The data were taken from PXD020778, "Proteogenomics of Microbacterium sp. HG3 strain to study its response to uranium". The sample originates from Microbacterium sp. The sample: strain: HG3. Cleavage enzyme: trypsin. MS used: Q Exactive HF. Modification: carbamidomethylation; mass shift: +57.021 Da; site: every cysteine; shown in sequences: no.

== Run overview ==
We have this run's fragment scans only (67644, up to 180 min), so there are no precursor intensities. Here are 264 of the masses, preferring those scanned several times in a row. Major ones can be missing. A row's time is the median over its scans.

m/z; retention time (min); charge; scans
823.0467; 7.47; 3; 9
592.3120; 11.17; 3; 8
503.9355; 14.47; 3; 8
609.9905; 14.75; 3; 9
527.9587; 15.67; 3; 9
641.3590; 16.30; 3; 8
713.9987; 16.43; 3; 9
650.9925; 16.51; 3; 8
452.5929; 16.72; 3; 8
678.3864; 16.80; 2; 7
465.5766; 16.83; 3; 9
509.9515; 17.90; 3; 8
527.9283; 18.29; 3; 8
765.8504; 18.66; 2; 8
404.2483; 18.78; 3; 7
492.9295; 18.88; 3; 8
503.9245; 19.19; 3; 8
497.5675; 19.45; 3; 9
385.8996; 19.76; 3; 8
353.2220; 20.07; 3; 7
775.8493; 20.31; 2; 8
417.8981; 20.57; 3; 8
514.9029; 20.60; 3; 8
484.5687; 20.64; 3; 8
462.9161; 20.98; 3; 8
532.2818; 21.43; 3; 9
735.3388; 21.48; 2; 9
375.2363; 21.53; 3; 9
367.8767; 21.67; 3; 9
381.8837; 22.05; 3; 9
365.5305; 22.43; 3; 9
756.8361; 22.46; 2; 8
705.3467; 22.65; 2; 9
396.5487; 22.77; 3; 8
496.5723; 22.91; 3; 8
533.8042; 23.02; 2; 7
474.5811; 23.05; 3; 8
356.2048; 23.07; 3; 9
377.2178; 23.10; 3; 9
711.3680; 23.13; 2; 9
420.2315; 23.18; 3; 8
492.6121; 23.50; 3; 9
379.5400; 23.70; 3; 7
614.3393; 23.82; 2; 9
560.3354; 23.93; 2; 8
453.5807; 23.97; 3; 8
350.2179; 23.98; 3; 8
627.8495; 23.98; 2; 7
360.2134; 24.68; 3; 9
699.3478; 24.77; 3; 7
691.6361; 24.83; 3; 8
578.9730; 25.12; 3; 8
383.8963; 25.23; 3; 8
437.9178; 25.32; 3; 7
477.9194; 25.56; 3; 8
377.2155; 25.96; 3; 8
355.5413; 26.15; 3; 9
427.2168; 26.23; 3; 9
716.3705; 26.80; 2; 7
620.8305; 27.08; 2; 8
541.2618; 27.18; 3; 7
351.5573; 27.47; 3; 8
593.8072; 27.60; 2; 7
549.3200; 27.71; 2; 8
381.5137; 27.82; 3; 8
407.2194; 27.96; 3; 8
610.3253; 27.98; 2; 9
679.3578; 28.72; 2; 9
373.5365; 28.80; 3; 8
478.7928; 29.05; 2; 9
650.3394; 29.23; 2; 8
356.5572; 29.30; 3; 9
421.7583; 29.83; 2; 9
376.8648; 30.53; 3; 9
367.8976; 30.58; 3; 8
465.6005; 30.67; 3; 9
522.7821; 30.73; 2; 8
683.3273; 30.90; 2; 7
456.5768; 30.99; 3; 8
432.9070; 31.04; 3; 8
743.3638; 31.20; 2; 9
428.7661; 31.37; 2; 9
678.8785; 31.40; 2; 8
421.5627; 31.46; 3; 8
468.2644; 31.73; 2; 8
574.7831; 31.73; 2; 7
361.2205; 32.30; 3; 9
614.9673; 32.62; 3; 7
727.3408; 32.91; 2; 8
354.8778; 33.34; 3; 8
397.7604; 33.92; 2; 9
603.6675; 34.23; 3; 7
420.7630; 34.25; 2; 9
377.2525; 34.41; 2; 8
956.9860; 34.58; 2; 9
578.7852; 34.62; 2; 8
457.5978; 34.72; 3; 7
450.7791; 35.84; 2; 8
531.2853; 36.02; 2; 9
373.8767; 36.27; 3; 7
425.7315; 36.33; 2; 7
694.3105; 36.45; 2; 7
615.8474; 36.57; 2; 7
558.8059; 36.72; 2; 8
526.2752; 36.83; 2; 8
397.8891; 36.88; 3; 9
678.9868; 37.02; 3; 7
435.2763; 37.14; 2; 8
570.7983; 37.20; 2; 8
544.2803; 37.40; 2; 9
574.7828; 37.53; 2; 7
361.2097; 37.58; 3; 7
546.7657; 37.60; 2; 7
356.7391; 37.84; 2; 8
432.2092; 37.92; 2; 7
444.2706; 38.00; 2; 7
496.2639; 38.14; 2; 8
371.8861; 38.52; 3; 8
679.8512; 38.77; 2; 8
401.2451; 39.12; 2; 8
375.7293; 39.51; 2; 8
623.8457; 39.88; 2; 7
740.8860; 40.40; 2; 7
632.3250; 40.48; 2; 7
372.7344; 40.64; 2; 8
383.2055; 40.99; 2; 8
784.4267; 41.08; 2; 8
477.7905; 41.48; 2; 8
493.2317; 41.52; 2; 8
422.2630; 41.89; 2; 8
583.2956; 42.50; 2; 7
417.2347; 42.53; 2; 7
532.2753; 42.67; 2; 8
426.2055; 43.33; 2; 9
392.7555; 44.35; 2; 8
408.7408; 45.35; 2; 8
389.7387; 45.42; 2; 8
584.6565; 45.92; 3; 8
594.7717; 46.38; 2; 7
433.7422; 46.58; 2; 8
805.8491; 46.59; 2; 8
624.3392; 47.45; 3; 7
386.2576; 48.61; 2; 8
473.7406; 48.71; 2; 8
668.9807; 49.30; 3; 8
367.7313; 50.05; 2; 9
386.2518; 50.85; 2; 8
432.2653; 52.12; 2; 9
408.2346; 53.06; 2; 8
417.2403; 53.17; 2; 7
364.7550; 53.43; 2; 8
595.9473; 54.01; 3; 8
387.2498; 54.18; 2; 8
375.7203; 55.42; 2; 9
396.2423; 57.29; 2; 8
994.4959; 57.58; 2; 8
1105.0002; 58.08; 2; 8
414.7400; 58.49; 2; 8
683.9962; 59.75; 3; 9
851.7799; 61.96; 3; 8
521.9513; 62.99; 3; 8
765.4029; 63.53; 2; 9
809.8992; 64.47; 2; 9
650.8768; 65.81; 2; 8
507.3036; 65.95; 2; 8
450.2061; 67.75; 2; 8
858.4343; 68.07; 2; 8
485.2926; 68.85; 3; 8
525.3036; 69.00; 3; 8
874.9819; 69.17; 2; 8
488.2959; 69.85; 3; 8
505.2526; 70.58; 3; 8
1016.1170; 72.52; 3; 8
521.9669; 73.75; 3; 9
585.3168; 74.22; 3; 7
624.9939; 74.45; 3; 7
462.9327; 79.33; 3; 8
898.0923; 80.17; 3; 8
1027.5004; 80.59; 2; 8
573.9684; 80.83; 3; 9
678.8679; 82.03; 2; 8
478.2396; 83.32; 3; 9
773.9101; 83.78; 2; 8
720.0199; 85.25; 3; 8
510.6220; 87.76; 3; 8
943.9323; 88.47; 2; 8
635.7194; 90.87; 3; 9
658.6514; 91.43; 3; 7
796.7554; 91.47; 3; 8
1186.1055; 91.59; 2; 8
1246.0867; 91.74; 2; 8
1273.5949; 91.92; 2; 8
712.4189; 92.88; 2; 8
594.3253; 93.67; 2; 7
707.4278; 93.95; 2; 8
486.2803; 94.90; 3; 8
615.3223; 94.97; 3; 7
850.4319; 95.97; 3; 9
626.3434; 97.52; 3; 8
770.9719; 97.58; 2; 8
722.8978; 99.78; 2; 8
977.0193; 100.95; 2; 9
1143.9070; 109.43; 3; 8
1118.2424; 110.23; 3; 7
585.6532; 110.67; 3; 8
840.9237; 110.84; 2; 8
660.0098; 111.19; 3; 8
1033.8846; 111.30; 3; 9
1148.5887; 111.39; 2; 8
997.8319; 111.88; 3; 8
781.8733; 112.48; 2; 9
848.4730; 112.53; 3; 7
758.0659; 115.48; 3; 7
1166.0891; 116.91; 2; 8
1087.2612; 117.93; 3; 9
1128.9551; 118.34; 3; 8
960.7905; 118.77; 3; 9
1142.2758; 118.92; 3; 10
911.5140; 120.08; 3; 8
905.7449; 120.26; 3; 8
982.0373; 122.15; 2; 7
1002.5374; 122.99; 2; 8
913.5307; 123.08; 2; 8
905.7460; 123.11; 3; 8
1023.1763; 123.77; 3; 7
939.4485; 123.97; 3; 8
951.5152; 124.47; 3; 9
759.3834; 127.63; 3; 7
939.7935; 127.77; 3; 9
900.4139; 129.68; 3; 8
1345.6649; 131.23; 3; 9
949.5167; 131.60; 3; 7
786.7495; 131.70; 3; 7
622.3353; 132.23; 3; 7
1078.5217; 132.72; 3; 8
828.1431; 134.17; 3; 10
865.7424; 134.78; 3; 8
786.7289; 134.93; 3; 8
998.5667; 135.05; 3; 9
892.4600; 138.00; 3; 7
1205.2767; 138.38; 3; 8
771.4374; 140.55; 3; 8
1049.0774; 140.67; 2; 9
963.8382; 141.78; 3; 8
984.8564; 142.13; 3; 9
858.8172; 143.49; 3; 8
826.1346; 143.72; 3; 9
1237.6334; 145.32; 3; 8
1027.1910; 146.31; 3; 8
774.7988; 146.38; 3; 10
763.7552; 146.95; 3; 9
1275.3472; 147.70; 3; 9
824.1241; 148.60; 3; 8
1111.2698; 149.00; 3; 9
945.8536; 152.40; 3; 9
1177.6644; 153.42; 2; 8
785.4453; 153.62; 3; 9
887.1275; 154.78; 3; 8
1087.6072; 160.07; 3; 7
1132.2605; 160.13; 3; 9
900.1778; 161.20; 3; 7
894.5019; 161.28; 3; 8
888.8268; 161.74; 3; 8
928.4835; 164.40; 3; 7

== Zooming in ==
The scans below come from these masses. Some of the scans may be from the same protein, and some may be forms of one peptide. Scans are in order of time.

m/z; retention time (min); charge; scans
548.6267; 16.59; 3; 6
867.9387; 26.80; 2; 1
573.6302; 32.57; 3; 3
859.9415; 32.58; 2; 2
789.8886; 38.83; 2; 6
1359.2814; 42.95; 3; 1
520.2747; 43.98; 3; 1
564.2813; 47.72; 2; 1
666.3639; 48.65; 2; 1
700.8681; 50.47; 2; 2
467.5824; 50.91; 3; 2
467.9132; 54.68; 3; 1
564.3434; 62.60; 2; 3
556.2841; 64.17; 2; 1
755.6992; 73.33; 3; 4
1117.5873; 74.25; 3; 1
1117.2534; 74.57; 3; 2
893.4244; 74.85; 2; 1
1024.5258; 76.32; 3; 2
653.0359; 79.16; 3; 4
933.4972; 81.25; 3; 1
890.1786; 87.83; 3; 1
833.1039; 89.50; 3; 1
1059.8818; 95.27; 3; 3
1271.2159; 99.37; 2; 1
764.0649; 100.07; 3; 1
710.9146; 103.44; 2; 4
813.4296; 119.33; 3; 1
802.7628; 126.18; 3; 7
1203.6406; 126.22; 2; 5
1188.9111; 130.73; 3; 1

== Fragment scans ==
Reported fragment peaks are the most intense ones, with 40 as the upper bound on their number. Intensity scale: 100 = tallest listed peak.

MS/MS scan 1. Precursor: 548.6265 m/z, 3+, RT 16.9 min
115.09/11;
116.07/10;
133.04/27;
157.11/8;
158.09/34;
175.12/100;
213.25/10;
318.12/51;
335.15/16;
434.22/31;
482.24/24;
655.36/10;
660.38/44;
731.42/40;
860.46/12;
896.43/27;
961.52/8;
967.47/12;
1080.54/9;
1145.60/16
Peak annotations:
* 133.04 = Imm-C(cam)
* 157.11 = y1-H2O
* 158.09 = y1-NH3
* 175.12 = y1
* 318.12 = y2-NH3
* 335.15 = y2
* 434.22 = y3
* 482.24 = b4-NH3
* 655.36 = b12++
* 660.38 = y5
* 731.42 = y6
* 860.46 = y7
* 896.43 = b8-NH3
* 961.52 = y8
* 967.47 = b9-NH3
* 1080.54 = b10-NH3
* 1145.60 = y10
Possible peptides:
1) REGRPSTEAILVCR - almost certain, 99%

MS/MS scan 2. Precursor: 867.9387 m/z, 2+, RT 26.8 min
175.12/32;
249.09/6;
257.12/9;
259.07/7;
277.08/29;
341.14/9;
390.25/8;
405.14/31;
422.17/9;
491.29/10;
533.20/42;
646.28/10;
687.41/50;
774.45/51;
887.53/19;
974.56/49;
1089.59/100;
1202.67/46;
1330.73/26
Peak annotations:
* 175.12 = y1
* 249.09 = a2
* 257.12 = int QQ
* 259.07 = b2-H2O
* 277.08 = b2
* 341.14 = b3-CH4SO
* 390.25 = y3
* 405.14 = b3
* 491.29 = y4
* 533.20 = b4
* 646.28 = b5
* 687.41 = y6
* 774.45 = y7
* 887.53 = y8
* 974.56 = y9
* 1089.59 = y10
* 1202.67 = y11
* 1330.73 = y12
Possible peptides:
1) M[+15.9949]EQQIDSLSPVTSKR - almost certain, 99%

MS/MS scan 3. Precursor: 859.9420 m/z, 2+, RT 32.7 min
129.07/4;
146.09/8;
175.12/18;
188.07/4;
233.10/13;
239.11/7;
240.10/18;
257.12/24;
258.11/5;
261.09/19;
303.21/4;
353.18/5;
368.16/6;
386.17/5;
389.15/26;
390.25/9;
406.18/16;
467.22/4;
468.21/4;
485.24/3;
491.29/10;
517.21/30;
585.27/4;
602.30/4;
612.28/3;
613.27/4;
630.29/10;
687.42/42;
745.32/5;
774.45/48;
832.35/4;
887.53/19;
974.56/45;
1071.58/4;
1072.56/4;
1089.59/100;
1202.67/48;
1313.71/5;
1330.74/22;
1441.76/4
Against scan 2, the neutral mass is about 15.99 Da lighter. Recurring here: scan 2's y4, y6, y7, y8, y9, y10, y11 and y12. Shifted by that mass: scan 2's b2 to 261.09, b3 to 389.15, b4 to 517.21, b5 to 630.29.
Peak annotations:
* 175.12 = y1
* 233.10 = a2
* 240.10 = int EQ-H2O
* 257.12 = int QQ
* 258.11 = int EQ
* 261.09 = b2
* 303.21 = y2
* 368.16 = int EQQ-H2O
* 386.17 = int EQQ
* 389.15 = b3
* 390.25 = y3
* 485.24 = int QQID
* 491.29 = y4
* 517.21 = b4
* 602.30 = a5
* 612.28 = b5-H2O
* 613.27 = b5-NH3
* 630.29 = b5
* 687.42 = y6
* 745.32 = b6
* 774.45 = y7
* 832.35 = b7
* 887.53 = y8
* 974.56 = y9
* 1071.58 = y10-H2O
* 1072.56 = y10-NH3
* 1089.59 = y10
* 1202.67 = y11
* 1313.71 = y12-NH3
* 1330.74 = y12
* 1441.76 = y13-NH3
Possible peptides:
1) MEQQIDSLSPVTSKR - almost certain, 99%

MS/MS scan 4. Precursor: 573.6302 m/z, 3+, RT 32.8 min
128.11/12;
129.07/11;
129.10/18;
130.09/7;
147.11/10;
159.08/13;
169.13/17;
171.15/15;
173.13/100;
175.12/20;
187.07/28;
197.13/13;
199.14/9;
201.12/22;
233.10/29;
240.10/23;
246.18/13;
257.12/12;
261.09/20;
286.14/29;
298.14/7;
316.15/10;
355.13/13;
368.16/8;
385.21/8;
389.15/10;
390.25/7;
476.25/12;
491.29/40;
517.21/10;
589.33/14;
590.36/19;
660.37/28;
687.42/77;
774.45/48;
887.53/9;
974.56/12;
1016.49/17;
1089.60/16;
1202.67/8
Same neutral mass as scan 3, in a different charge state and at about the same time. The peaks in common include scan 3's y3, y4, y6, y7, y8, y9, y10 and y11.
Peak annotations:
* 169.13 = int PV-CO
* 173.13 = int SL-CO
* 175.12 = y1
* 197.13 = int PV
* 201.12 = int SL
* 233.10 = a2
* 257.12 = int QQ
* 261.09 = b2
* 298.14 = int IDS-H2O
* 316.15 = int IDS
* 385.21 = int SLSP
* 389.15 = b3
* 390.25 = y3
* 491.29 = y4
* 517.21 = b4
* 590.36 = y5
* 687.42 = y6
* 774.45 = y7
* 887.53 = y8
* 974.56 = y9
* 1089.60 = y10
* 1202.67 = y11
Possible peptides:
1) MEQQIDSLSPVTSKR - almost certain, 99%

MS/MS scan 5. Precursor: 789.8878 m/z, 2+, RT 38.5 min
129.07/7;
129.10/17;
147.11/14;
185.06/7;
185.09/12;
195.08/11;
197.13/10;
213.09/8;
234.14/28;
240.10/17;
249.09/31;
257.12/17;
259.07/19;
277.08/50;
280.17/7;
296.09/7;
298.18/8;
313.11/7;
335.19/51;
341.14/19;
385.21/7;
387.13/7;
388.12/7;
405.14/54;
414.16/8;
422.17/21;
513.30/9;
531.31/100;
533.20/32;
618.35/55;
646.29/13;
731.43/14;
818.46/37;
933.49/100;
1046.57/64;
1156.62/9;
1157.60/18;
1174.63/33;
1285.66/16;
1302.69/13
Compared with scan 2, the neutral mass is about 156.10 Da lighter. Recurring here: scan 2's b2, b3, b4 and b5. Shifted by that mass: that scan's y3 to 234.14 (y2 here), y4 to 335.19 (y3 here), y6 to 531.31 (y5 here), y7 to 618.35 (y6 here), y8 to 731.43 (y7 here).
Peak annotations:
* 129.10 = y1-H2O
* 147.11 = y1
* 185.09 = int SP
* 197.13 = int PV
* 213.09 = b2-CH4SO
* 234.14 = y2
* 249.09 = a2
* 257.12 = int QQ
* 259.07 = b2-H2O
* 277.08 = b2
* 280.17 = int LSP-H2O
* 298.18 = int LSP
* 335.19 = y3
* 341.14 = b3-CH4SO
* 385.21 = int SLSP
* 387.13 = b3-H2O
* 388.12 = b3-NH3
* 405.14 = b3
* 513.30 = y5-H2O
* 531.31 = y5
* 533.20 = b4
* 618.35 = y6
* 646.29 = b5
* 731.43 = y7
* 818.46 = y8
* 933.49 = y9
* 1046.57 = y10
* 1156.62 = y11-H2O
* 1157.60 = y11-NH3
* 1174.63 = y11
* 1285.66 = y12-NH3
* 1302.69 = y12
Possible peptides:
1) M[+15.9949]EQQIDSLSPVTSK - almost certain, 99%

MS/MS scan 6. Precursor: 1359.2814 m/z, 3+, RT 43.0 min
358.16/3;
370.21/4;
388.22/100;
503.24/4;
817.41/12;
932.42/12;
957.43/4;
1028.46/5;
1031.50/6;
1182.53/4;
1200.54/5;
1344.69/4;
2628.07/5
Peak annotations:
* 358.16 = int IED
* 370.21 = y4-H2O
* 388.22 = y4
* 503.24 = y5
* 817.41 = y8
* 932.42 = y9
* 957.43 = b10-H2O
* 1028.46 = b11-H2O
* 1031.50 = y10
* 1200.54 = y22++
Possible peptides:
1) AAIEDSESATATAPADSSPRQDDDAEEAEIVDEGKDPGSK at M+1 - about even, 60%
2) other - about even, 40%

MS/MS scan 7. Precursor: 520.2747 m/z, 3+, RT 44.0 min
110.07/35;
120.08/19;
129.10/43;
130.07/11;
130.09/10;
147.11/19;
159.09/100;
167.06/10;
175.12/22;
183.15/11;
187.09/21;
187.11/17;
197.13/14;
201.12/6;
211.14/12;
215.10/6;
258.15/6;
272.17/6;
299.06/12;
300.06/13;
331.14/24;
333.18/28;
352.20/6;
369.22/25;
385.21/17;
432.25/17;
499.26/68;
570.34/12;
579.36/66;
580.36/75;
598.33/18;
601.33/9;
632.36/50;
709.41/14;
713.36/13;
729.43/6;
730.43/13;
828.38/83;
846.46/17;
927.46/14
Peak annotations:
* 120.08 = b2-NH3++
* 129.10 = y1-H2O
* 130.07 = y2-NH3++
* 130.09 = y1-NH3
* 147.11 = y1
* 258.15 = y2-H2O
* 333.18 = y3
* 432.25 = y4
* 499.26 = b4
* 570.34 = a5
* 598.33 = b5
* 632.36 = y6
* 713.36 = b6
* 828.38 = b7
* 846.46 = y8
* 927.46 = b8
Possible peptides:
1) RVENVDDVLSVGQ[+0.9840]K - almost certain, 98%

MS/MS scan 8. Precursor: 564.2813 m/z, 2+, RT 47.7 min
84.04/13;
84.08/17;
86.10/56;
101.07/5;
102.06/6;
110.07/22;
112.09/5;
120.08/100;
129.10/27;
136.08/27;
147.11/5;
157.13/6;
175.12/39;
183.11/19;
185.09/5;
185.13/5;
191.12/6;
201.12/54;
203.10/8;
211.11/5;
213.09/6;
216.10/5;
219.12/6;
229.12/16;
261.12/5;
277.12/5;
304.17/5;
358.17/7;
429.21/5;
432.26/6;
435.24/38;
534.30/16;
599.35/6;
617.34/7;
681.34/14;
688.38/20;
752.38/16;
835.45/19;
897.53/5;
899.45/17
Peak annotations:
* 84.04 = Imm-E-H2O
* 102.06 = a1
* 112.09 = Imm-R-NH3
* 120.08 = Imm-F
* 136.08 = Imm-Y
* 175.12 = y1
* 191.12 = int FA-CO
* 201.12 = a2
* 211.11 = b2-H2O
* 219.12 = int FA
* 229.12 = b2
* 358.17 = b3-H2O
* 429.21 = b4-H2O
* 435.24 = y3
* 534.30 = y4
* 617.34 = y5-CH4SO
* 681.34 = y5
* 688.38 = y6-CH4SO
* 752.38 = y6
* 835.45 = y7-CH4SO
* 899.45 = y7
Possible peptides:
1) EVFAM[+15.9949]VPYR - almost certain, 99%

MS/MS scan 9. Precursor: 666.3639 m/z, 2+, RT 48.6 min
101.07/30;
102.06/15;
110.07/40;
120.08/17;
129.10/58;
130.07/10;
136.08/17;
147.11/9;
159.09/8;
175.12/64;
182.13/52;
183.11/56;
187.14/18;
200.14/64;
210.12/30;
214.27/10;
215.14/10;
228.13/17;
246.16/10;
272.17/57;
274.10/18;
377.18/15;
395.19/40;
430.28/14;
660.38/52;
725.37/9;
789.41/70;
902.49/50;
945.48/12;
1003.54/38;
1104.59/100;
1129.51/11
Peak annotations:
* 101.07 = a1
* 102.06 = Imm-E
* 175.12 = y1
* 187.14 = int TL-CO
* 200.14 = a2
* 210.12 = b2-H2O
* 215.14 = int TL
* 228.13 = b2
* 246.16 = y2
* 430.28 = y4
* 660.38 = y6
* 789.41 = y7
* 902.49 = y8
* 1003.54 = y9
* 1104.59 = y10
Possible peptides:
1) QVTTLETELAAR - almost certain, 99%

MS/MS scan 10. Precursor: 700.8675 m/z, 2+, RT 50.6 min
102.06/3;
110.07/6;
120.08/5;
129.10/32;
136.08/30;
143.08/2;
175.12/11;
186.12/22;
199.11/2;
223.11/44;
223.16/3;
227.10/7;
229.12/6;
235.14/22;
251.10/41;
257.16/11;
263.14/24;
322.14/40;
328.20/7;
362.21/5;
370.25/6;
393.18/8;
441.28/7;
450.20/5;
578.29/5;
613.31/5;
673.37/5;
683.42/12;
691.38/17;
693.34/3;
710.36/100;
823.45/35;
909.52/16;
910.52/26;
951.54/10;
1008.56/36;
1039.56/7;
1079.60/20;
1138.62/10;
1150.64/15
Peak annotations:
* 120.08 = Imm-F
* 136.08 = Imm-Y
* 143.08 = int AA
* 175.12 = y1
* 186.12 = int GK
* 223.11 = a2
* 251.10 = b2
* 257.16 = int AGK
* 322.14 = b3
* 328.20 = int AAGK
* 370.25 = int AGKI
* 393.18 = b4
* 450.20 = b5
* 578.29 = b6
* 613.31 = y5
* 673.37 = b7-H2O
* 691.38 = b7
* 693.34 = y6-NH3
* 710.36 = y6
* 823.45 = y7
* 951.54 = y8
* 1008.56 = y9
* 1079.60 = y10
* 1150.64 = y11
Possible peptides:
1) SYAAGKIPGSFFR - almost certain, 99%

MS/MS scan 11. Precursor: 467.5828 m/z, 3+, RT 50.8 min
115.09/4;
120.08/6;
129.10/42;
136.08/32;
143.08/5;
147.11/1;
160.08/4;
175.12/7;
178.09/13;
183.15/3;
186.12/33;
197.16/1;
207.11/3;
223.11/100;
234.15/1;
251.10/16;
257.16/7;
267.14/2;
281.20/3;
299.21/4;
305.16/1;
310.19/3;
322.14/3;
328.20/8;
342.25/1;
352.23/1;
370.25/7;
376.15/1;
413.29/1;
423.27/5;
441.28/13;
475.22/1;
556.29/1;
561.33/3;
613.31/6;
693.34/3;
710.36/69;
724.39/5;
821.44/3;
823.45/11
The same neutral mass as scan 10, at another charge and at about the same time. Recurring here: that scan's b2, b3, y1, y5, y6 and y7.
Peak annotations:
* 115.09 = int AA-CO
* 120.08 = Imm-F
* 136.08 = Imm-Y
* 143.08 = int AA
* 175.12 = y1
* 186.12 = int GK
* 223.11 = a2
* 251.10 = b2
* 257.16 = int AGK
* 299.21 = int GKI
* 305.16 = y2-NH3
* 322.14 = b3
* 328.20 = int AAGK
* 370.25 = int AGKI
* 556.29 = y4
* 613.31 = y5
* 710.36 = y6
* 823.45 = y7
Possible peptides:
1) SYAAGKIPGSFFR - almost certain, 99%

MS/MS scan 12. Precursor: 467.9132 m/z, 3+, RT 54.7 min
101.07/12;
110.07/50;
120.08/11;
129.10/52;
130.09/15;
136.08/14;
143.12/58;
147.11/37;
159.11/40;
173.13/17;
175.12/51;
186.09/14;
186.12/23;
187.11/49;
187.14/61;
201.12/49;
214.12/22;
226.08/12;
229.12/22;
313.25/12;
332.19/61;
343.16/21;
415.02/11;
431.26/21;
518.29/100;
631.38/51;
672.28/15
Peak annotations:
* 101.07 = Imm-Q
* 129.10 = y1-H2O
* 130.09 = y1-NH3
* 147.11 = y1
* 159.11 = int SV-CO
* 186.09 = int GQ
* 186.12 = int NV-CO
* 187.11 = int SV
* 201.12 = a2
* 214.12 = int NV
* 229.12 = b2
* 332.19 = y3
* 343.16 = b3
* 431.26 = y4
* 518.29 = y5
* 631.38 = y6
* 672.28 = b6
Possible peptides:
1) VENVDDVLSVGQK - almost certain, 99%

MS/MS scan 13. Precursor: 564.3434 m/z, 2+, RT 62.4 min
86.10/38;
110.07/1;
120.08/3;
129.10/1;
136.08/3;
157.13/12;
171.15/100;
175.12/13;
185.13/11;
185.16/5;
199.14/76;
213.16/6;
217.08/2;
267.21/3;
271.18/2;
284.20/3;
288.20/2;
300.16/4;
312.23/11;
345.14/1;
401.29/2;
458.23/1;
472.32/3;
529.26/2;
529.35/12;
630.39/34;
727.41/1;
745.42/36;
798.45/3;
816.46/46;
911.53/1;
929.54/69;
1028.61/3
Peak annotations:
* 86.10 = Imm-L/I
* 157.13 = int LA-CO
* 171.15 = a2
* 175.12 = y1
* 185.13 = int LA
* 185.16 = int VL-CO
* 199.14 = b2
* 213.16 = int VL
* 217.08 = int DT
* 271.18 = y2-NH3
* 284.20 = int VLA
* 288.20 = y2
* 300.16 = int LAD
* 312.23 = b3
* 345.14 = int ADTG
* 401.29 = y3
* 472.32 = y4
* 529.35 = y5
* 630.39 = y6
* 745.42 = y7
* 798.45 = y8-H2O
* 816.46 = y8
* 911.53 = y9-H2O
* 929.54 = y9
* 1028.61 = y10
Possible peptides:
1) VVLADTGALLR - almost certain, 99%

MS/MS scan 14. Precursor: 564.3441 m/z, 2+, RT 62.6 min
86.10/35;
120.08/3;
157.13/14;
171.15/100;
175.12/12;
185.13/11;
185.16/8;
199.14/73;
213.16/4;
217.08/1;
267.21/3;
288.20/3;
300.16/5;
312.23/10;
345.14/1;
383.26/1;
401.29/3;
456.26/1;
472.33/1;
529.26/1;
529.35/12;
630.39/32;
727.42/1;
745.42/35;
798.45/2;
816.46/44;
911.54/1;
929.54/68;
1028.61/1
The same precursor as scan 13 and at about the same time. Recurring here: that scan's y3, y4, y5, y6, y7, y8, y9 and y10.
Peak annotations:
* 86.10 = Imm-L/I
* 157.13 = int LA-CO
* 171.15 = a2
* 175.12 = y1
* 185.13 = int LA
* 185.16 = int VL-CO
* 199.14 = b2
* 213.16 = int VL
* 217.08 = int DT
* 288.20 = y2
* 300.16 = int LAD
* 312.23 = b3
* 345.14 = int ADTG
* 383.26 = b4
* 401.29 = y3
* 472.33 = y4
* 529.35 = y5
* 630.39 = y6
* 727.42 = y7-H2O
* 745.42 = y7
* 798.45 = y8-H2O
* 816.46 = y8
* 911.54 = y9-H2O
* 929.54 = y9
* 1028.61 = y10
Possible peptides:
1) VVLADTGALLR - almost certain, 99%

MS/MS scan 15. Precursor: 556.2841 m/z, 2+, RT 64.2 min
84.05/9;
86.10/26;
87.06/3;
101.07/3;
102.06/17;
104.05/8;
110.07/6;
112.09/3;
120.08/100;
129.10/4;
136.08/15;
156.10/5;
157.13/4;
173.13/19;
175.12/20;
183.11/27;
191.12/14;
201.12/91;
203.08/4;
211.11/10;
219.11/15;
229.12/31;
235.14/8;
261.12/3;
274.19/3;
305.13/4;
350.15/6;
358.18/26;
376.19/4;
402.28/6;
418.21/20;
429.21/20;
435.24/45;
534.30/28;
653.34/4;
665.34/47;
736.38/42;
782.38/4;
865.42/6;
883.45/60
Compared with scan 8, this peptide measures about 15.99 Da lighter. The peaks in common include scan 8's b2, y1, y3 and y4. Shifted by that mass: scan 8's y5 to 665.34, y6 to 736.38, y7 to 883.45.
Peak annotations:
* 84.05 = Imm-E-H2O
* 102.06 = a1
* 104.05 = Imm-M
* 112.09 = Imm-R-NH3
* 120.08 = Imm-F
* 136.08 = Imm-Y
* 175.12 = y1
* 191.12 = int FA-CO
* 201.12 = a2
* 203.08 = int AM
* 211.11 = b2-H2O
* 219.11 = int FA
* 229.12 = b2
* 261.12 = int PY
* 350.15 = int FAM
* 358.18 = b3-H2O
* 376.19 = b3
* 418.21 = y3-NH3
* 429.21 = b4-H2O
* 435.24 = y3
* 534.30 = y4
* 665.34 = y5
* 736.38 = y6
* 883.45 = y7
Possible peptides:
1) EVFAMVPYR - almost certain, 99%

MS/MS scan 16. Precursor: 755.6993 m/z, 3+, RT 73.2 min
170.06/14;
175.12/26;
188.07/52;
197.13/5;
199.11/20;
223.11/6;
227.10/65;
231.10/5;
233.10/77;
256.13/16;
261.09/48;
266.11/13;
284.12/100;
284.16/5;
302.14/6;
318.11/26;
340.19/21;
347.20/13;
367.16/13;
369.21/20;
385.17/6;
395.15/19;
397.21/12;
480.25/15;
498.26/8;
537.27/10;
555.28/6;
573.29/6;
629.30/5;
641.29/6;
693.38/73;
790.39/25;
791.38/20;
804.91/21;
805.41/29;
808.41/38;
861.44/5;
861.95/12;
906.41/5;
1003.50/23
Peak annotations:
* 175.12 = y1
* 199.11 = int PE-CO
* 227.10 = int PE
* 231.10 = int TE
* 233.10 = a2
* 261.09 = b2
* 266.11 = int EGP-H2O
* 284.12 = int EGP
* 302.14 = int ATE
* 318.11 = b3
* 340.19 = int PEI
* 347.20 = y6++
* 397.21 = int GPEI
* 480.25 = y4
* 693.38 = y6
* 790.39 = y7-H2O
* 791.38 = y7-NH3
* 804.91 = y15++
* 805.41 = y15++ isotope
* 808.41 = y7
* 861.44 = y16++
* 906.41 = y8-NH3
Possible peptides:
1) MEGPEITATEAVLDN[+0.9840]GRFGTR - highly likely, 90%

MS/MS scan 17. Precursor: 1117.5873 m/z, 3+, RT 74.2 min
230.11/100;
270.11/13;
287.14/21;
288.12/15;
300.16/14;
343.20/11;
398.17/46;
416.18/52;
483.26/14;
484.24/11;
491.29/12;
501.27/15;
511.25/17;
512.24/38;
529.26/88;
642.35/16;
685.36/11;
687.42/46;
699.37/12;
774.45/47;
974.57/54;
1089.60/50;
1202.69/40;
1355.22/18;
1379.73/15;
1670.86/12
Peak annotations:
* 270.11 = b3-H2O
* 288.12 = b3
* 343.20 = int TQI
* 398.17 = b4-H2O
* 416.18 = b4
* 491.29 = y4
* 501.27 = a5
* 511.25 = b5-H2O
* 512.24 = b5-NH3
* 529.26 = b5
* 642.35 = b6
* 699.37 = b7
Possible peptides:
1) GETQILGVTTLN[+0.9840]M[+15.9949]LKMEQQIDSLSPITSKR at M+2 - less likely, 25%
2) GETQILGVTTLNMLKM[+15.9949]EQQIDSLSPITSKR at M+3 - less likely, 10%
3) GETQILGVTTLNM[+15.9949]LKMEQQIDSLSPITSKR at M+3 - less likely, 10%
4) GETQILGVTTLNM[+15.9949]LKMEQQ[+0.9840]IDSLSPITSKR at M+2 - less likely, 10%
5) other - about even, 45%

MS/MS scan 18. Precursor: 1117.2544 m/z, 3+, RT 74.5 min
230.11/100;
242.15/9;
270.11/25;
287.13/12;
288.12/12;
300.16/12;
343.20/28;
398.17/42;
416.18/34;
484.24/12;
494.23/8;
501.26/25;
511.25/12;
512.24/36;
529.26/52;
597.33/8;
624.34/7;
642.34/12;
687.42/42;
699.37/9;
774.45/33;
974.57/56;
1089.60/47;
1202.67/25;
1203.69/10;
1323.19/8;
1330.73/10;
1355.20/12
Relative to scan 2, this peptide measures about 1614.88 Da heavier. The peaks in common include that scan's y6, y7, y9, y10, y11 and y12.
Peak annotations:
* 230.11 = int TQ
* 242.15 = int QI
* 270.11 = b3-H2O
* 288.12 = b3
* 343.20 = int TQI
* 398.17 = b4-H2O
* 416.18 = b4
* 511.25 = b5-H2O
* 512.24 = b5-NH3
* 529.26 = b5
* 624.34 = b6-H2O
* 642.34 = b6
* 687.42 = y6
* 699.37 = b7
* 774.45 = y7
* 974.57 = y9
* 1089.60 = y10
* 1202.67 = y11
* 1330.73 = y12
Possible peptides:
1) GETQILGVTTLNM[+15.9949]LKM[+15.9949]EQQIDSLSPVTSKR - highly likely, 90%

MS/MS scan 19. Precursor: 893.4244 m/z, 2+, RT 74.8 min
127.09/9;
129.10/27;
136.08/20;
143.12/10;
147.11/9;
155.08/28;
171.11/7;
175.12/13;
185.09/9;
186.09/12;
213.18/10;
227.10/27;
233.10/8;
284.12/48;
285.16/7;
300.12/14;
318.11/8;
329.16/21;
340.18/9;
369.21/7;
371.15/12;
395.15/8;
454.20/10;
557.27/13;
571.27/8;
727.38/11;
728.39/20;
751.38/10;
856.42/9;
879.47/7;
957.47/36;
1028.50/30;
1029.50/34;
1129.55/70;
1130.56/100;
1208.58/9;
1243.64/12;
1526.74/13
Relative to scan 16, this peptide measures about 479.24 Da lighter. Recurring here: that scan's b3 and y1. Moved by the same mass: that scan's y7 to 329.16 (y3 here).
Peak annotations:
* 175.12 = y1
* 233.10 = a2
* 284.12 = int EGP
* 318.11 = b3
* 329.16 = y3
* 340.18 = int PEI
* 557.27 = y5
* 727.38 = y7
* 856.42 = y8
* 957.47 = y9
* 1028.50 = y10
* 1029.50 = y10 isotope
* 1129.55 = y11
Possible peptides:
1) MEGPEITATEAVLDN[-17.0265]GR - more likely than not, 75%
2) other - less likely, 25%

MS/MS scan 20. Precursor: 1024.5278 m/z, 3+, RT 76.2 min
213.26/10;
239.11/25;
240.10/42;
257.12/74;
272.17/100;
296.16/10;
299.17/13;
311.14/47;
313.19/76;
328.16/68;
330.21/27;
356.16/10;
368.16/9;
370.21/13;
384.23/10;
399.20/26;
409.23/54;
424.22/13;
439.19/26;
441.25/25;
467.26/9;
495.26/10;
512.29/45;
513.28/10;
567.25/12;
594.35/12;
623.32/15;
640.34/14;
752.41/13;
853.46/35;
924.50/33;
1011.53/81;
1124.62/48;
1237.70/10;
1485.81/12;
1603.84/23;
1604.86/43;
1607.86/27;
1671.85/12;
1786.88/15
Peak annotations:
* 257.12 = int QQ
* 272.17 = y2
* 296.16 = b3-NH3
* 299.17 = int GAVA
* 313.19 = b3
* 328.16 = int AQQ
* 399.20 = int AQQA
* 409.23 = y3
* 424.22 = b4-NH3
* 441.25 = b4
* 495.26 = b5-NH3
* 512.29 = b5
* 594.35 = y5
* 623.32 = b6-NH3
* 640.34 = b6
* 752.41 = y7
* 853.46 = y8
* 924.50 = y9
* 1011.53 = y10
* 1124.62 = y11
* 1237.70 = y12
* 1607.86 = y16-CH4SO
* 1671.85 = y16
* 1786.88 = y17
Possible peptides:
1) LAQQAQGAVAAYLDGETM[+15.9949]LLSATSAGKHPR - almost certain, 99%

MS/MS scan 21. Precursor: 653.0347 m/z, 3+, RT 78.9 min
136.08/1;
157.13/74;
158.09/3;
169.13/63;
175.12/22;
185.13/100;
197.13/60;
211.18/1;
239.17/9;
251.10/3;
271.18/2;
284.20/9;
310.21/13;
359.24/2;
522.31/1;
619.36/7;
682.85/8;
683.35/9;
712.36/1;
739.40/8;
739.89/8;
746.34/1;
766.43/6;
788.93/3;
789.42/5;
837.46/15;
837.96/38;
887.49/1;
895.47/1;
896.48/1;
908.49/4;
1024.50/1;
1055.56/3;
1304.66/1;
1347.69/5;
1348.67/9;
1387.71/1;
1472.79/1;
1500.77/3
Peak annotations:
* 136.08 = Imm-Y
* 157.13 = a2
* 158.09 = y1-NH3
* 169.13 = int VP-CO
* 175.12 = y1
* 185.13 = b2
* 197.13 = int VP
* 271.18 = y2-NH3
* 284.20 = b3
* 310.21 = int LVP
* 359.24 = y3
* 522.31 = y4
* 619.36 = y5
* 682.85 = y11++
* 683.35 = y11++ isotope
* 739.40 = y12++
* 739.89 = y12++ isotope
* 746.34 = int PSREEF
* 766.43 = y6
* 788.93 = y13++
* 837.46 = y14++
* 895.47 = y7
Possible peptides:
1) ALVPVLPSREEFPYAIR - almost certain, 99%

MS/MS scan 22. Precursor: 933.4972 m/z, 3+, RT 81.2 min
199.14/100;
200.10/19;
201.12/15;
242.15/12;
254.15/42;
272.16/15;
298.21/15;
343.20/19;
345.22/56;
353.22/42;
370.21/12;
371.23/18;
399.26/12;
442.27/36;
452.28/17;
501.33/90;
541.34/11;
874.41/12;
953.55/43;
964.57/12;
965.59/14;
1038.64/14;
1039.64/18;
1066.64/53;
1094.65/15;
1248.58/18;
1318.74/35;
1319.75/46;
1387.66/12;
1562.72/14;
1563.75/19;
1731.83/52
Peak annotations: no assignments
Possible peptides: no confident match

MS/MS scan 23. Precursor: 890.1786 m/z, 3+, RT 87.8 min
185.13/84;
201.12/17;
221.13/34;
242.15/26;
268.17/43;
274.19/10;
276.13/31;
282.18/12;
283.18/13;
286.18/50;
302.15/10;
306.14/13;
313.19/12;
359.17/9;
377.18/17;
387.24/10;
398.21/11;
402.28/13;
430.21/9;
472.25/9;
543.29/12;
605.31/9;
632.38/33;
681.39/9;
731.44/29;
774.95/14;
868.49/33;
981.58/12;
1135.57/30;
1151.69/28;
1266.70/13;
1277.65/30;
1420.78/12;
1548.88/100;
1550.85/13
Peak annotations:
* 185.13 = b2
* 201.12 = int SL
* 268.17 = b3-H2O
* 276.13 = int FGA
* 283.18 = int PGK
* 286.18 = b3
* 306.14 = int TFG
* 377.18 = int ATFG
* 402.28 = y3
* 472.25 = b5-H2O
* 543.29 = b6-H2O
* 632.38 = y5
* 731.44 = y6
* 774.95 = y14++
* 868.49 = y7
* 981.58 = y8
* 1151.69 = y10
* 1266.70 = y11
* 1548.88 = y14
Possible peptides:
1) IATFGAFVSLLPGKDGLLHVTEVRK - highly likely, 90%

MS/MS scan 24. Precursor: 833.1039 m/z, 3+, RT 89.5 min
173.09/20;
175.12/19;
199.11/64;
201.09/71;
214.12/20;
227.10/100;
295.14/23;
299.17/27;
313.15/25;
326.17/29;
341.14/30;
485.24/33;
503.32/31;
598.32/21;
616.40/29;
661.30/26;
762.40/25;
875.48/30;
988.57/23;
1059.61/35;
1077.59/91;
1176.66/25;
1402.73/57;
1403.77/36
Peak annotations:
* 173.09 = a2
* 201.09 = b2
* 295.14 = int NPT-H2O
* 299.17 = int NAI
* 313.15 = int NPT
* 326.17 = int PEV
* 341.14 = int NPE
* 485.24 = b5
* 503.32 = y5
* 598.32 = b6
* 616.40 = y6
* 1077.59 = y10
* 1176.66 = y11
Possible peptides:
1) AQ[+0.9840]VNAIANPTNPEVGEQFLGTVVK - about even, 55%
2) AQVN[+0.9840]AIANPTNPEVGEQFLGTVVK - less likely, 30%
3) other - less likely, 15%

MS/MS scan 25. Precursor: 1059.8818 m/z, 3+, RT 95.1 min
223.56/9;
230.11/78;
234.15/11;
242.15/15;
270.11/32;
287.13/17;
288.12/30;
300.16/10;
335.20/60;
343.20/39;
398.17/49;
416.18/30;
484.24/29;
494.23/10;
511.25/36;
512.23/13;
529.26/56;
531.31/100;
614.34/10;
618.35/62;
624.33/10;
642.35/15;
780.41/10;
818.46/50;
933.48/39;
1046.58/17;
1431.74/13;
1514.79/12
Relative to scan 18, this peptide measures about 172.12 Da lighter. Recurring here: that scan's b3, b4, b5 and b6.
Peak annotations:
* 230.11 = int TQ
* 234.15 = y2
* 242.15 = int QI
* 270.11 = b3-H2O
* 288.12 = b3
* 335.20 = y3
* 343.20 = int TQI
* 398.17 = b4-H2O
* 416.18 = b4
* 511.25 = b5-H2O
* 512.23 = b5-NH3
* 529.26 = b5
* 531.31 = y5
* 618.35 = y6
* 624.33 = b6-H2O
* 642.35 = b6
* 818.46 = y8
* 933.48 = y9
* 1046.58 = y10
* 1431.74 = y13
Possible peptides:
1) GETQILGVTTLNM[+15.9949]LKMEQQIDSLSPVTSK - about even, 50%
2) GETQILGVTTLNMLKM[+15.9949]EQQIDSLSPVTSK - about even, 40%

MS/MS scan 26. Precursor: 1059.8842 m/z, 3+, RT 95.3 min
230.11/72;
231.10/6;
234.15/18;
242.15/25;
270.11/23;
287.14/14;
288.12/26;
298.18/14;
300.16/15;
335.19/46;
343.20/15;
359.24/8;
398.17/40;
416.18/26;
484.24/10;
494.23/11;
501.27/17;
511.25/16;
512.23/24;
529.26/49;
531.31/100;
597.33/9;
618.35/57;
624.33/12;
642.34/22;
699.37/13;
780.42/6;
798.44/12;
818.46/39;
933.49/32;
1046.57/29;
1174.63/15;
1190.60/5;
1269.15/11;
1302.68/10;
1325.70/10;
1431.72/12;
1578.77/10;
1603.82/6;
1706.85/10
Against scan 18, the neutral mass is about 172.11 Da lighter. Recurring here: scan 18's b3, b4, b5, b6 and b7.
Peak annotations:
* 230.11 = int TQ
* 231.10 = int ET
* 234.15 = y2
* 242.15 = int QI
* 270.11 = b3-H2O
* 288.12 = b3
* 298.18 = int LSP
* 335.19 = y3
* 343.20 = int TQI
* 398.17 = b4-H2O
* 416.18 = b4
* 501.27 = a5
* 511.25 = b5-H2O
* 512.23 = b5-NH3
* 529.26 = b5
* 531.31 = y5
* 618.35 = y6
* 624.33 = b6-H2O
* 642.34 = b6
* 699.37 = b7
* 780.42 = b8-H2O
* 798.44 = b8
* 818.46 = y8
* 933.49 = y9
* 1046.57 = y10
* 1174.63 = y11
* 1190.60 = y21++
* 1302.68 = y12
* 1431.72 = y13
* 1578.77 = y14
* 1706.85 = y15
Possible peptides:
1) GETQILGVTTLNMLKM[+15.9949]EQQIDSLSPVTSK - highly likely, 95%
2) GETQILGVTTLNM[+15.9949]LKMEQQIDSLSPVTSK - less likely, 5%

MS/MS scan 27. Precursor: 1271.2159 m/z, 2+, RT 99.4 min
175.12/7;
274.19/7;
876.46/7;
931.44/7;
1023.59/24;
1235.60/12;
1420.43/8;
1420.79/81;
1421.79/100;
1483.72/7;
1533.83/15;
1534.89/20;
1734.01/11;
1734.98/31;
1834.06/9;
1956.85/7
Peak annotations:
* 175.12 = y1
* 274.19 = y2
* 876.46 = b9-H2O
* 1023.59 = y9
* 1420.79 = y13
* 1421.79 = y13 isotope
Possible peptides:
1) IATFGAFVSLLPGKDGLLHVTEVR at M+1 - about even, 60%
2) other - about even, 40%

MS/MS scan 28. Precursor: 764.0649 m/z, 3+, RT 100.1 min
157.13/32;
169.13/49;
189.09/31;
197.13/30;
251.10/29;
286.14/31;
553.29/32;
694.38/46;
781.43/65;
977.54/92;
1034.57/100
Peak annotations:
* 169.13 = int PV-CO
* 189.09 = int TS
* 197.13 = int PV
* 286.14 = b3
* 553.29 = b6
* 694.38 = y6
* 781.43 = y7
* 977.54 = y9
* 1034.57 = y10
Possible peptides:
1) PTSPAVNEIEAFGPVSSIVGYR - highly likely, 90%

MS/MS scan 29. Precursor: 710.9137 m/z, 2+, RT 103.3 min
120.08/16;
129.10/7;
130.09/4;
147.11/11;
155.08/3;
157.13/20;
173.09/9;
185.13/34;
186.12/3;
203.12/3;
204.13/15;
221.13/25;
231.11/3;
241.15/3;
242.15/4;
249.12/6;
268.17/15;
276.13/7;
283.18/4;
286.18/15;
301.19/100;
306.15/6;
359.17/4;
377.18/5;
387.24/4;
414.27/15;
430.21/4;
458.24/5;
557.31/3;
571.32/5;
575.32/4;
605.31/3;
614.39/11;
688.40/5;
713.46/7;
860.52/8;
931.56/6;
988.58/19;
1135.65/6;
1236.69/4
Against scan 23, the neutral mass is about 1247.70 Da lighter. Recurring here: that scan's b2 and b3. Shifted by that mass: that scan's y14 to 301.19 (y3 here).
Peak annotations:
* 120.08 = Imm-F
* 129.10 = y1-H2O
* 130.09 = y1-NH3
* 147.11 = y1
* 155.08 = int PG
* 157.13 = a2
* 173.09 = int AT
* 185.13 = b2
* 186.12 = y2-H2O
* 204.13 = y2
* 221.13 = int TF-CO
* 231.11 = int TF-H2O
* 249.12 = int TF
* 268.17 = b3-H2O
* 276.13 = int FGA
* 283.18 = y3-H2O
* 286.18 = b3
* 301.19 = y3
* 306.15 = int TFG
* 377.18 = int ATFG
* 414.27 = y4
* 614.39 = y6
* 713.46 = y7
* 860.52 = y8
* 931.56 = y9
* 988.58 = y10
* 1135.65 = y11
* 1236.69 = y12
Possible peptides:
1) IATFGAFVSLLPGK - almost certain, 99%

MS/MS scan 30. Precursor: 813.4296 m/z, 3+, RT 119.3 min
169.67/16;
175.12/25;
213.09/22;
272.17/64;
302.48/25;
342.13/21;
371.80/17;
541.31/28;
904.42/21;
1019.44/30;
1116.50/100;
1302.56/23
Peak annotations:
* 175.12 = y1
* 213.09 = int PD
* 272.17 = y2
* 342.13 = int PDE
* 541.31 = y5
* 904.42 = y8
* 1019.44 = y9
* 1116.50 = y10
* 1302.56 = y12
Possible peptides:
1) LTILNVLNAAIDAPDEM[+31.9898]APTAPR - about even, 40%
2) other - about even, 60%

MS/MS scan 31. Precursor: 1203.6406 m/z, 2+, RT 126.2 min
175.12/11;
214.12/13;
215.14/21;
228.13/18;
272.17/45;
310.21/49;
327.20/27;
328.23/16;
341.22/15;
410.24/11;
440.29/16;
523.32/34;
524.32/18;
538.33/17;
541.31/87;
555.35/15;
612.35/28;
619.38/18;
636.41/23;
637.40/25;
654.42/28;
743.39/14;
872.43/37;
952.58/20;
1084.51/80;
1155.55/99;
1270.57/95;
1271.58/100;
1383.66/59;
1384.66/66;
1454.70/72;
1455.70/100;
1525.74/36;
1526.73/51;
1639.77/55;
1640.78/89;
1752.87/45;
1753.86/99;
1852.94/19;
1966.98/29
Peak annotations:
* 175.12 = y1
* 214.12 = int NV
* 215.14 = b2
* 228.13 = int LN
* 272.17 = y2
* 310.21 = b3-H2O
* 327.20 = int LNV
* 328.23 = b3
* 341.22 = int ILN
* 440.29 = int ILNV
* 538.33 = b5-NH3
* 541.31 = y5
* 555.35 = b5
* 612.35 = y6
* 636.41 = b6-H2O
* 654.42 = b6
* 743.39 = y7
* 872.43 = y8
* 952.58 = b9
* 1084.51 = y10
* 1155.55 = y11
* 1270.57 = y12
* 1271.58 = y12 isotope
* 1383.66 = y13
* 1384.66 = y13 isotope
* 1454.70 = y14
* 1455.70 = y14 isotope
* 1525.74 = y15
* 1526.73 = y15 isotope
* 1639.77 = y16
* 1640.78 = y16 isotope
* 1752.87 = y17
Possible peptides:
1) LTILNVLNAAIDAPDEMAPTAPR - almost certain, 99%

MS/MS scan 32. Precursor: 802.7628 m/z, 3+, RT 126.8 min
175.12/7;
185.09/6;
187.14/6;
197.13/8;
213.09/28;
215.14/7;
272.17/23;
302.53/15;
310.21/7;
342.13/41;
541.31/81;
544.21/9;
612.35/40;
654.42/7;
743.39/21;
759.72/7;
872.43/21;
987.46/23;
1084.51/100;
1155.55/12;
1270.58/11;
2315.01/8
Same neutral mass as scan 31, at another charge. The peaks in common include that scan's y2, y5, y6, y7, y8, y10, y11 and y12.
Peak annotations:
* 175.12 = y1
* 185.09 = int PD-CO
* 187.14 = a2
* 197.13 = b2-H2O
* 213.09 = int PD
* 215.14 = b2
* 272.17 = y2
* 310.21 = b3-H2O
* 342.13 = int PDE
* 541.31 = y5
* 544.21 = int PDEMA
* 612.35 = y6
* 654.42 = b6
* 743.39 = y7
* 872.43 = y8
* 987.46 = y9
* 1084.51 = y10
* 1155.55 = y11
* 1270.58 = y12
Possible peptides:
1) LTILNVLNAAIDAPDEMAPTAPR - almost certain, 99%

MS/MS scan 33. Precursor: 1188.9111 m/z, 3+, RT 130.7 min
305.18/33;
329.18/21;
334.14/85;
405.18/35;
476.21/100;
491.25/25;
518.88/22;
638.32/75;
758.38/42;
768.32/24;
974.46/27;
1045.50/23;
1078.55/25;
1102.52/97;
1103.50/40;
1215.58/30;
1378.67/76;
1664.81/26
Peak annotations:
* 329.18 = b3
* 758.38 = y8
* 974.46 = y10
* 1045.50 = y11
* 1102.52 = y12
* 1378.67 = y14
Possible peptides:
1) TINAIQDETGAQISIEEDGTVYIGATDGPSAEAAR at M+1 - about even, 60%
2) other - about even, 40%

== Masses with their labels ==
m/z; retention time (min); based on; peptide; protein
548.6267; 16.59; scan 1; REGRPSTEAILVCR; pnp
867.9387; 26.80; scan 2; M[+15.9949]EQQIDSLSPVTSKR; pnp
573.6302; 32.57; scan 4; MEQQIDSLSPVTSKR; pnp
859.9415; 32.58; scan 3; MEQQIDSLSPVTSKR; pnp
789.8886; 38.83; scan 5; M[+15.9949]EQQIDSLSPVTSK; pnp
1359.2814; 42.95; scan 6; AAIEDSESATATAPADSSPRQDDDAEEAEIVDEGKDPGSK at M+1 (uncertain); -
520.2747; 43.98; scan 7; RVENVDDVLSVGQ[+0.9840]K; pnp
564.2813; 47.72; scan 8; EVFAM[+15.9949]VPYR; -
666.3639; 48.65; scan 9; QVTTLETELAAR; DNA 3'-5' helicase (A0AAD3X425)
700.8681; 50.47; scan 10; SYAAGKIPGSFFR; pnp
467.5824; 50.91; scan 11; SYAAGKIPGSFFR; pnp
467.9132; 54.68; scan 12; VENVDDVLSVGQK; pnp
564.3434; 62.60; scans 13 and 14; VVLADTGALLR; -
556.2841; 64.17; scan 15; EVFAMVPYR; -
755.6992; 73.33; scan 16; MEGPEITATEAVLDN[+0.9840]GRFGTR; pnp
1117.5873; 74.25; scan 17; GETQILGVTTLN[+0.9840]M[+15.9949]LKMEQQIDSLSPITSKR at M+2 (only a guess); a variant or close relative of pnp, if the peptide is right
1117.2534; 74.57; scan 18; GETQILGVTTLNM[+15.9949]LKM[+15.9949]EQQIDSLSPVTSKR; pnp
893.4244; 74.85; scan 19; MEGPEITATEAVLDN[-17.0265]GR (uncertain); pnp, if the peptide is right
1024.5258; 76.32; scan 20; LAQQAQGAVAAYLDGETM[+15.9949]LLSATSAGKHPR; pnp
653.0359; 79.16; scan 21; ALVPVLPSREEFPYAIR; pnp
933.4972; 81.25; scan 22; unassigned; -
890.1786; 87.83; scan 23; IATFGAFVSLLPGKDGLLHVTEVRK; pnp
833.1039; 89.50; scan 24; AQ[+0.9840]VNAIANPTNPEVGEQFLGTVVK (site uncertain); a variant or close relative of pnp
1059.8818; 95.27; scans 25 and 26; GETQILGVTTLNMLKM[+15.9949]EQQIDSLSPVTSK (site uncertain); pnp
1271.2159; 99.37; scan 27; IATFGAFVSLLPGKDGLLHVTEVR at M+1 (uncertain); pnp, if the peptide is right
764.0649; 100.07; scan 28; PTSPAVNEIEAFGPVSSIVGYR; -
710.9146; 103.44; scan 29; IATFGAFVSLLPGK; pnp
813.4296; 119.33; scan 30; LTILNVLNAAIDAPDEM[+31.9898]APTAPR (only a guess); pnp, if the peptide is right
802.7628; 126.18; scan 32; LTILNVLNAAIDAPDEMAPTAPR; pnp
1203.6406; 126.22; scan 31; LTILNVLNAAIDAPDEMAPTAPR; pnp
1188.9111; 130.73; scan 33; TINAIQDETGAQISIEEDGTVYIGATDGPSAEAAR at M+1 (uncertain); pnp, if the peptide is right

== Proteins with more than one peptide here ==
- Scans 1, 2, 3, 4, 5, 7, 10, 11, 12, 16, 18, 20, 21, 23, 24, 25, 26, 29, 31 and 32: 15 peptides of Polyribonucleotide nucleotidyltransferase (pnp, A0A4Y4B6L8, Microbacterium maritypicum) or of its close relatives. Scans 17, 19, 27, 30 and 33 may belong here too.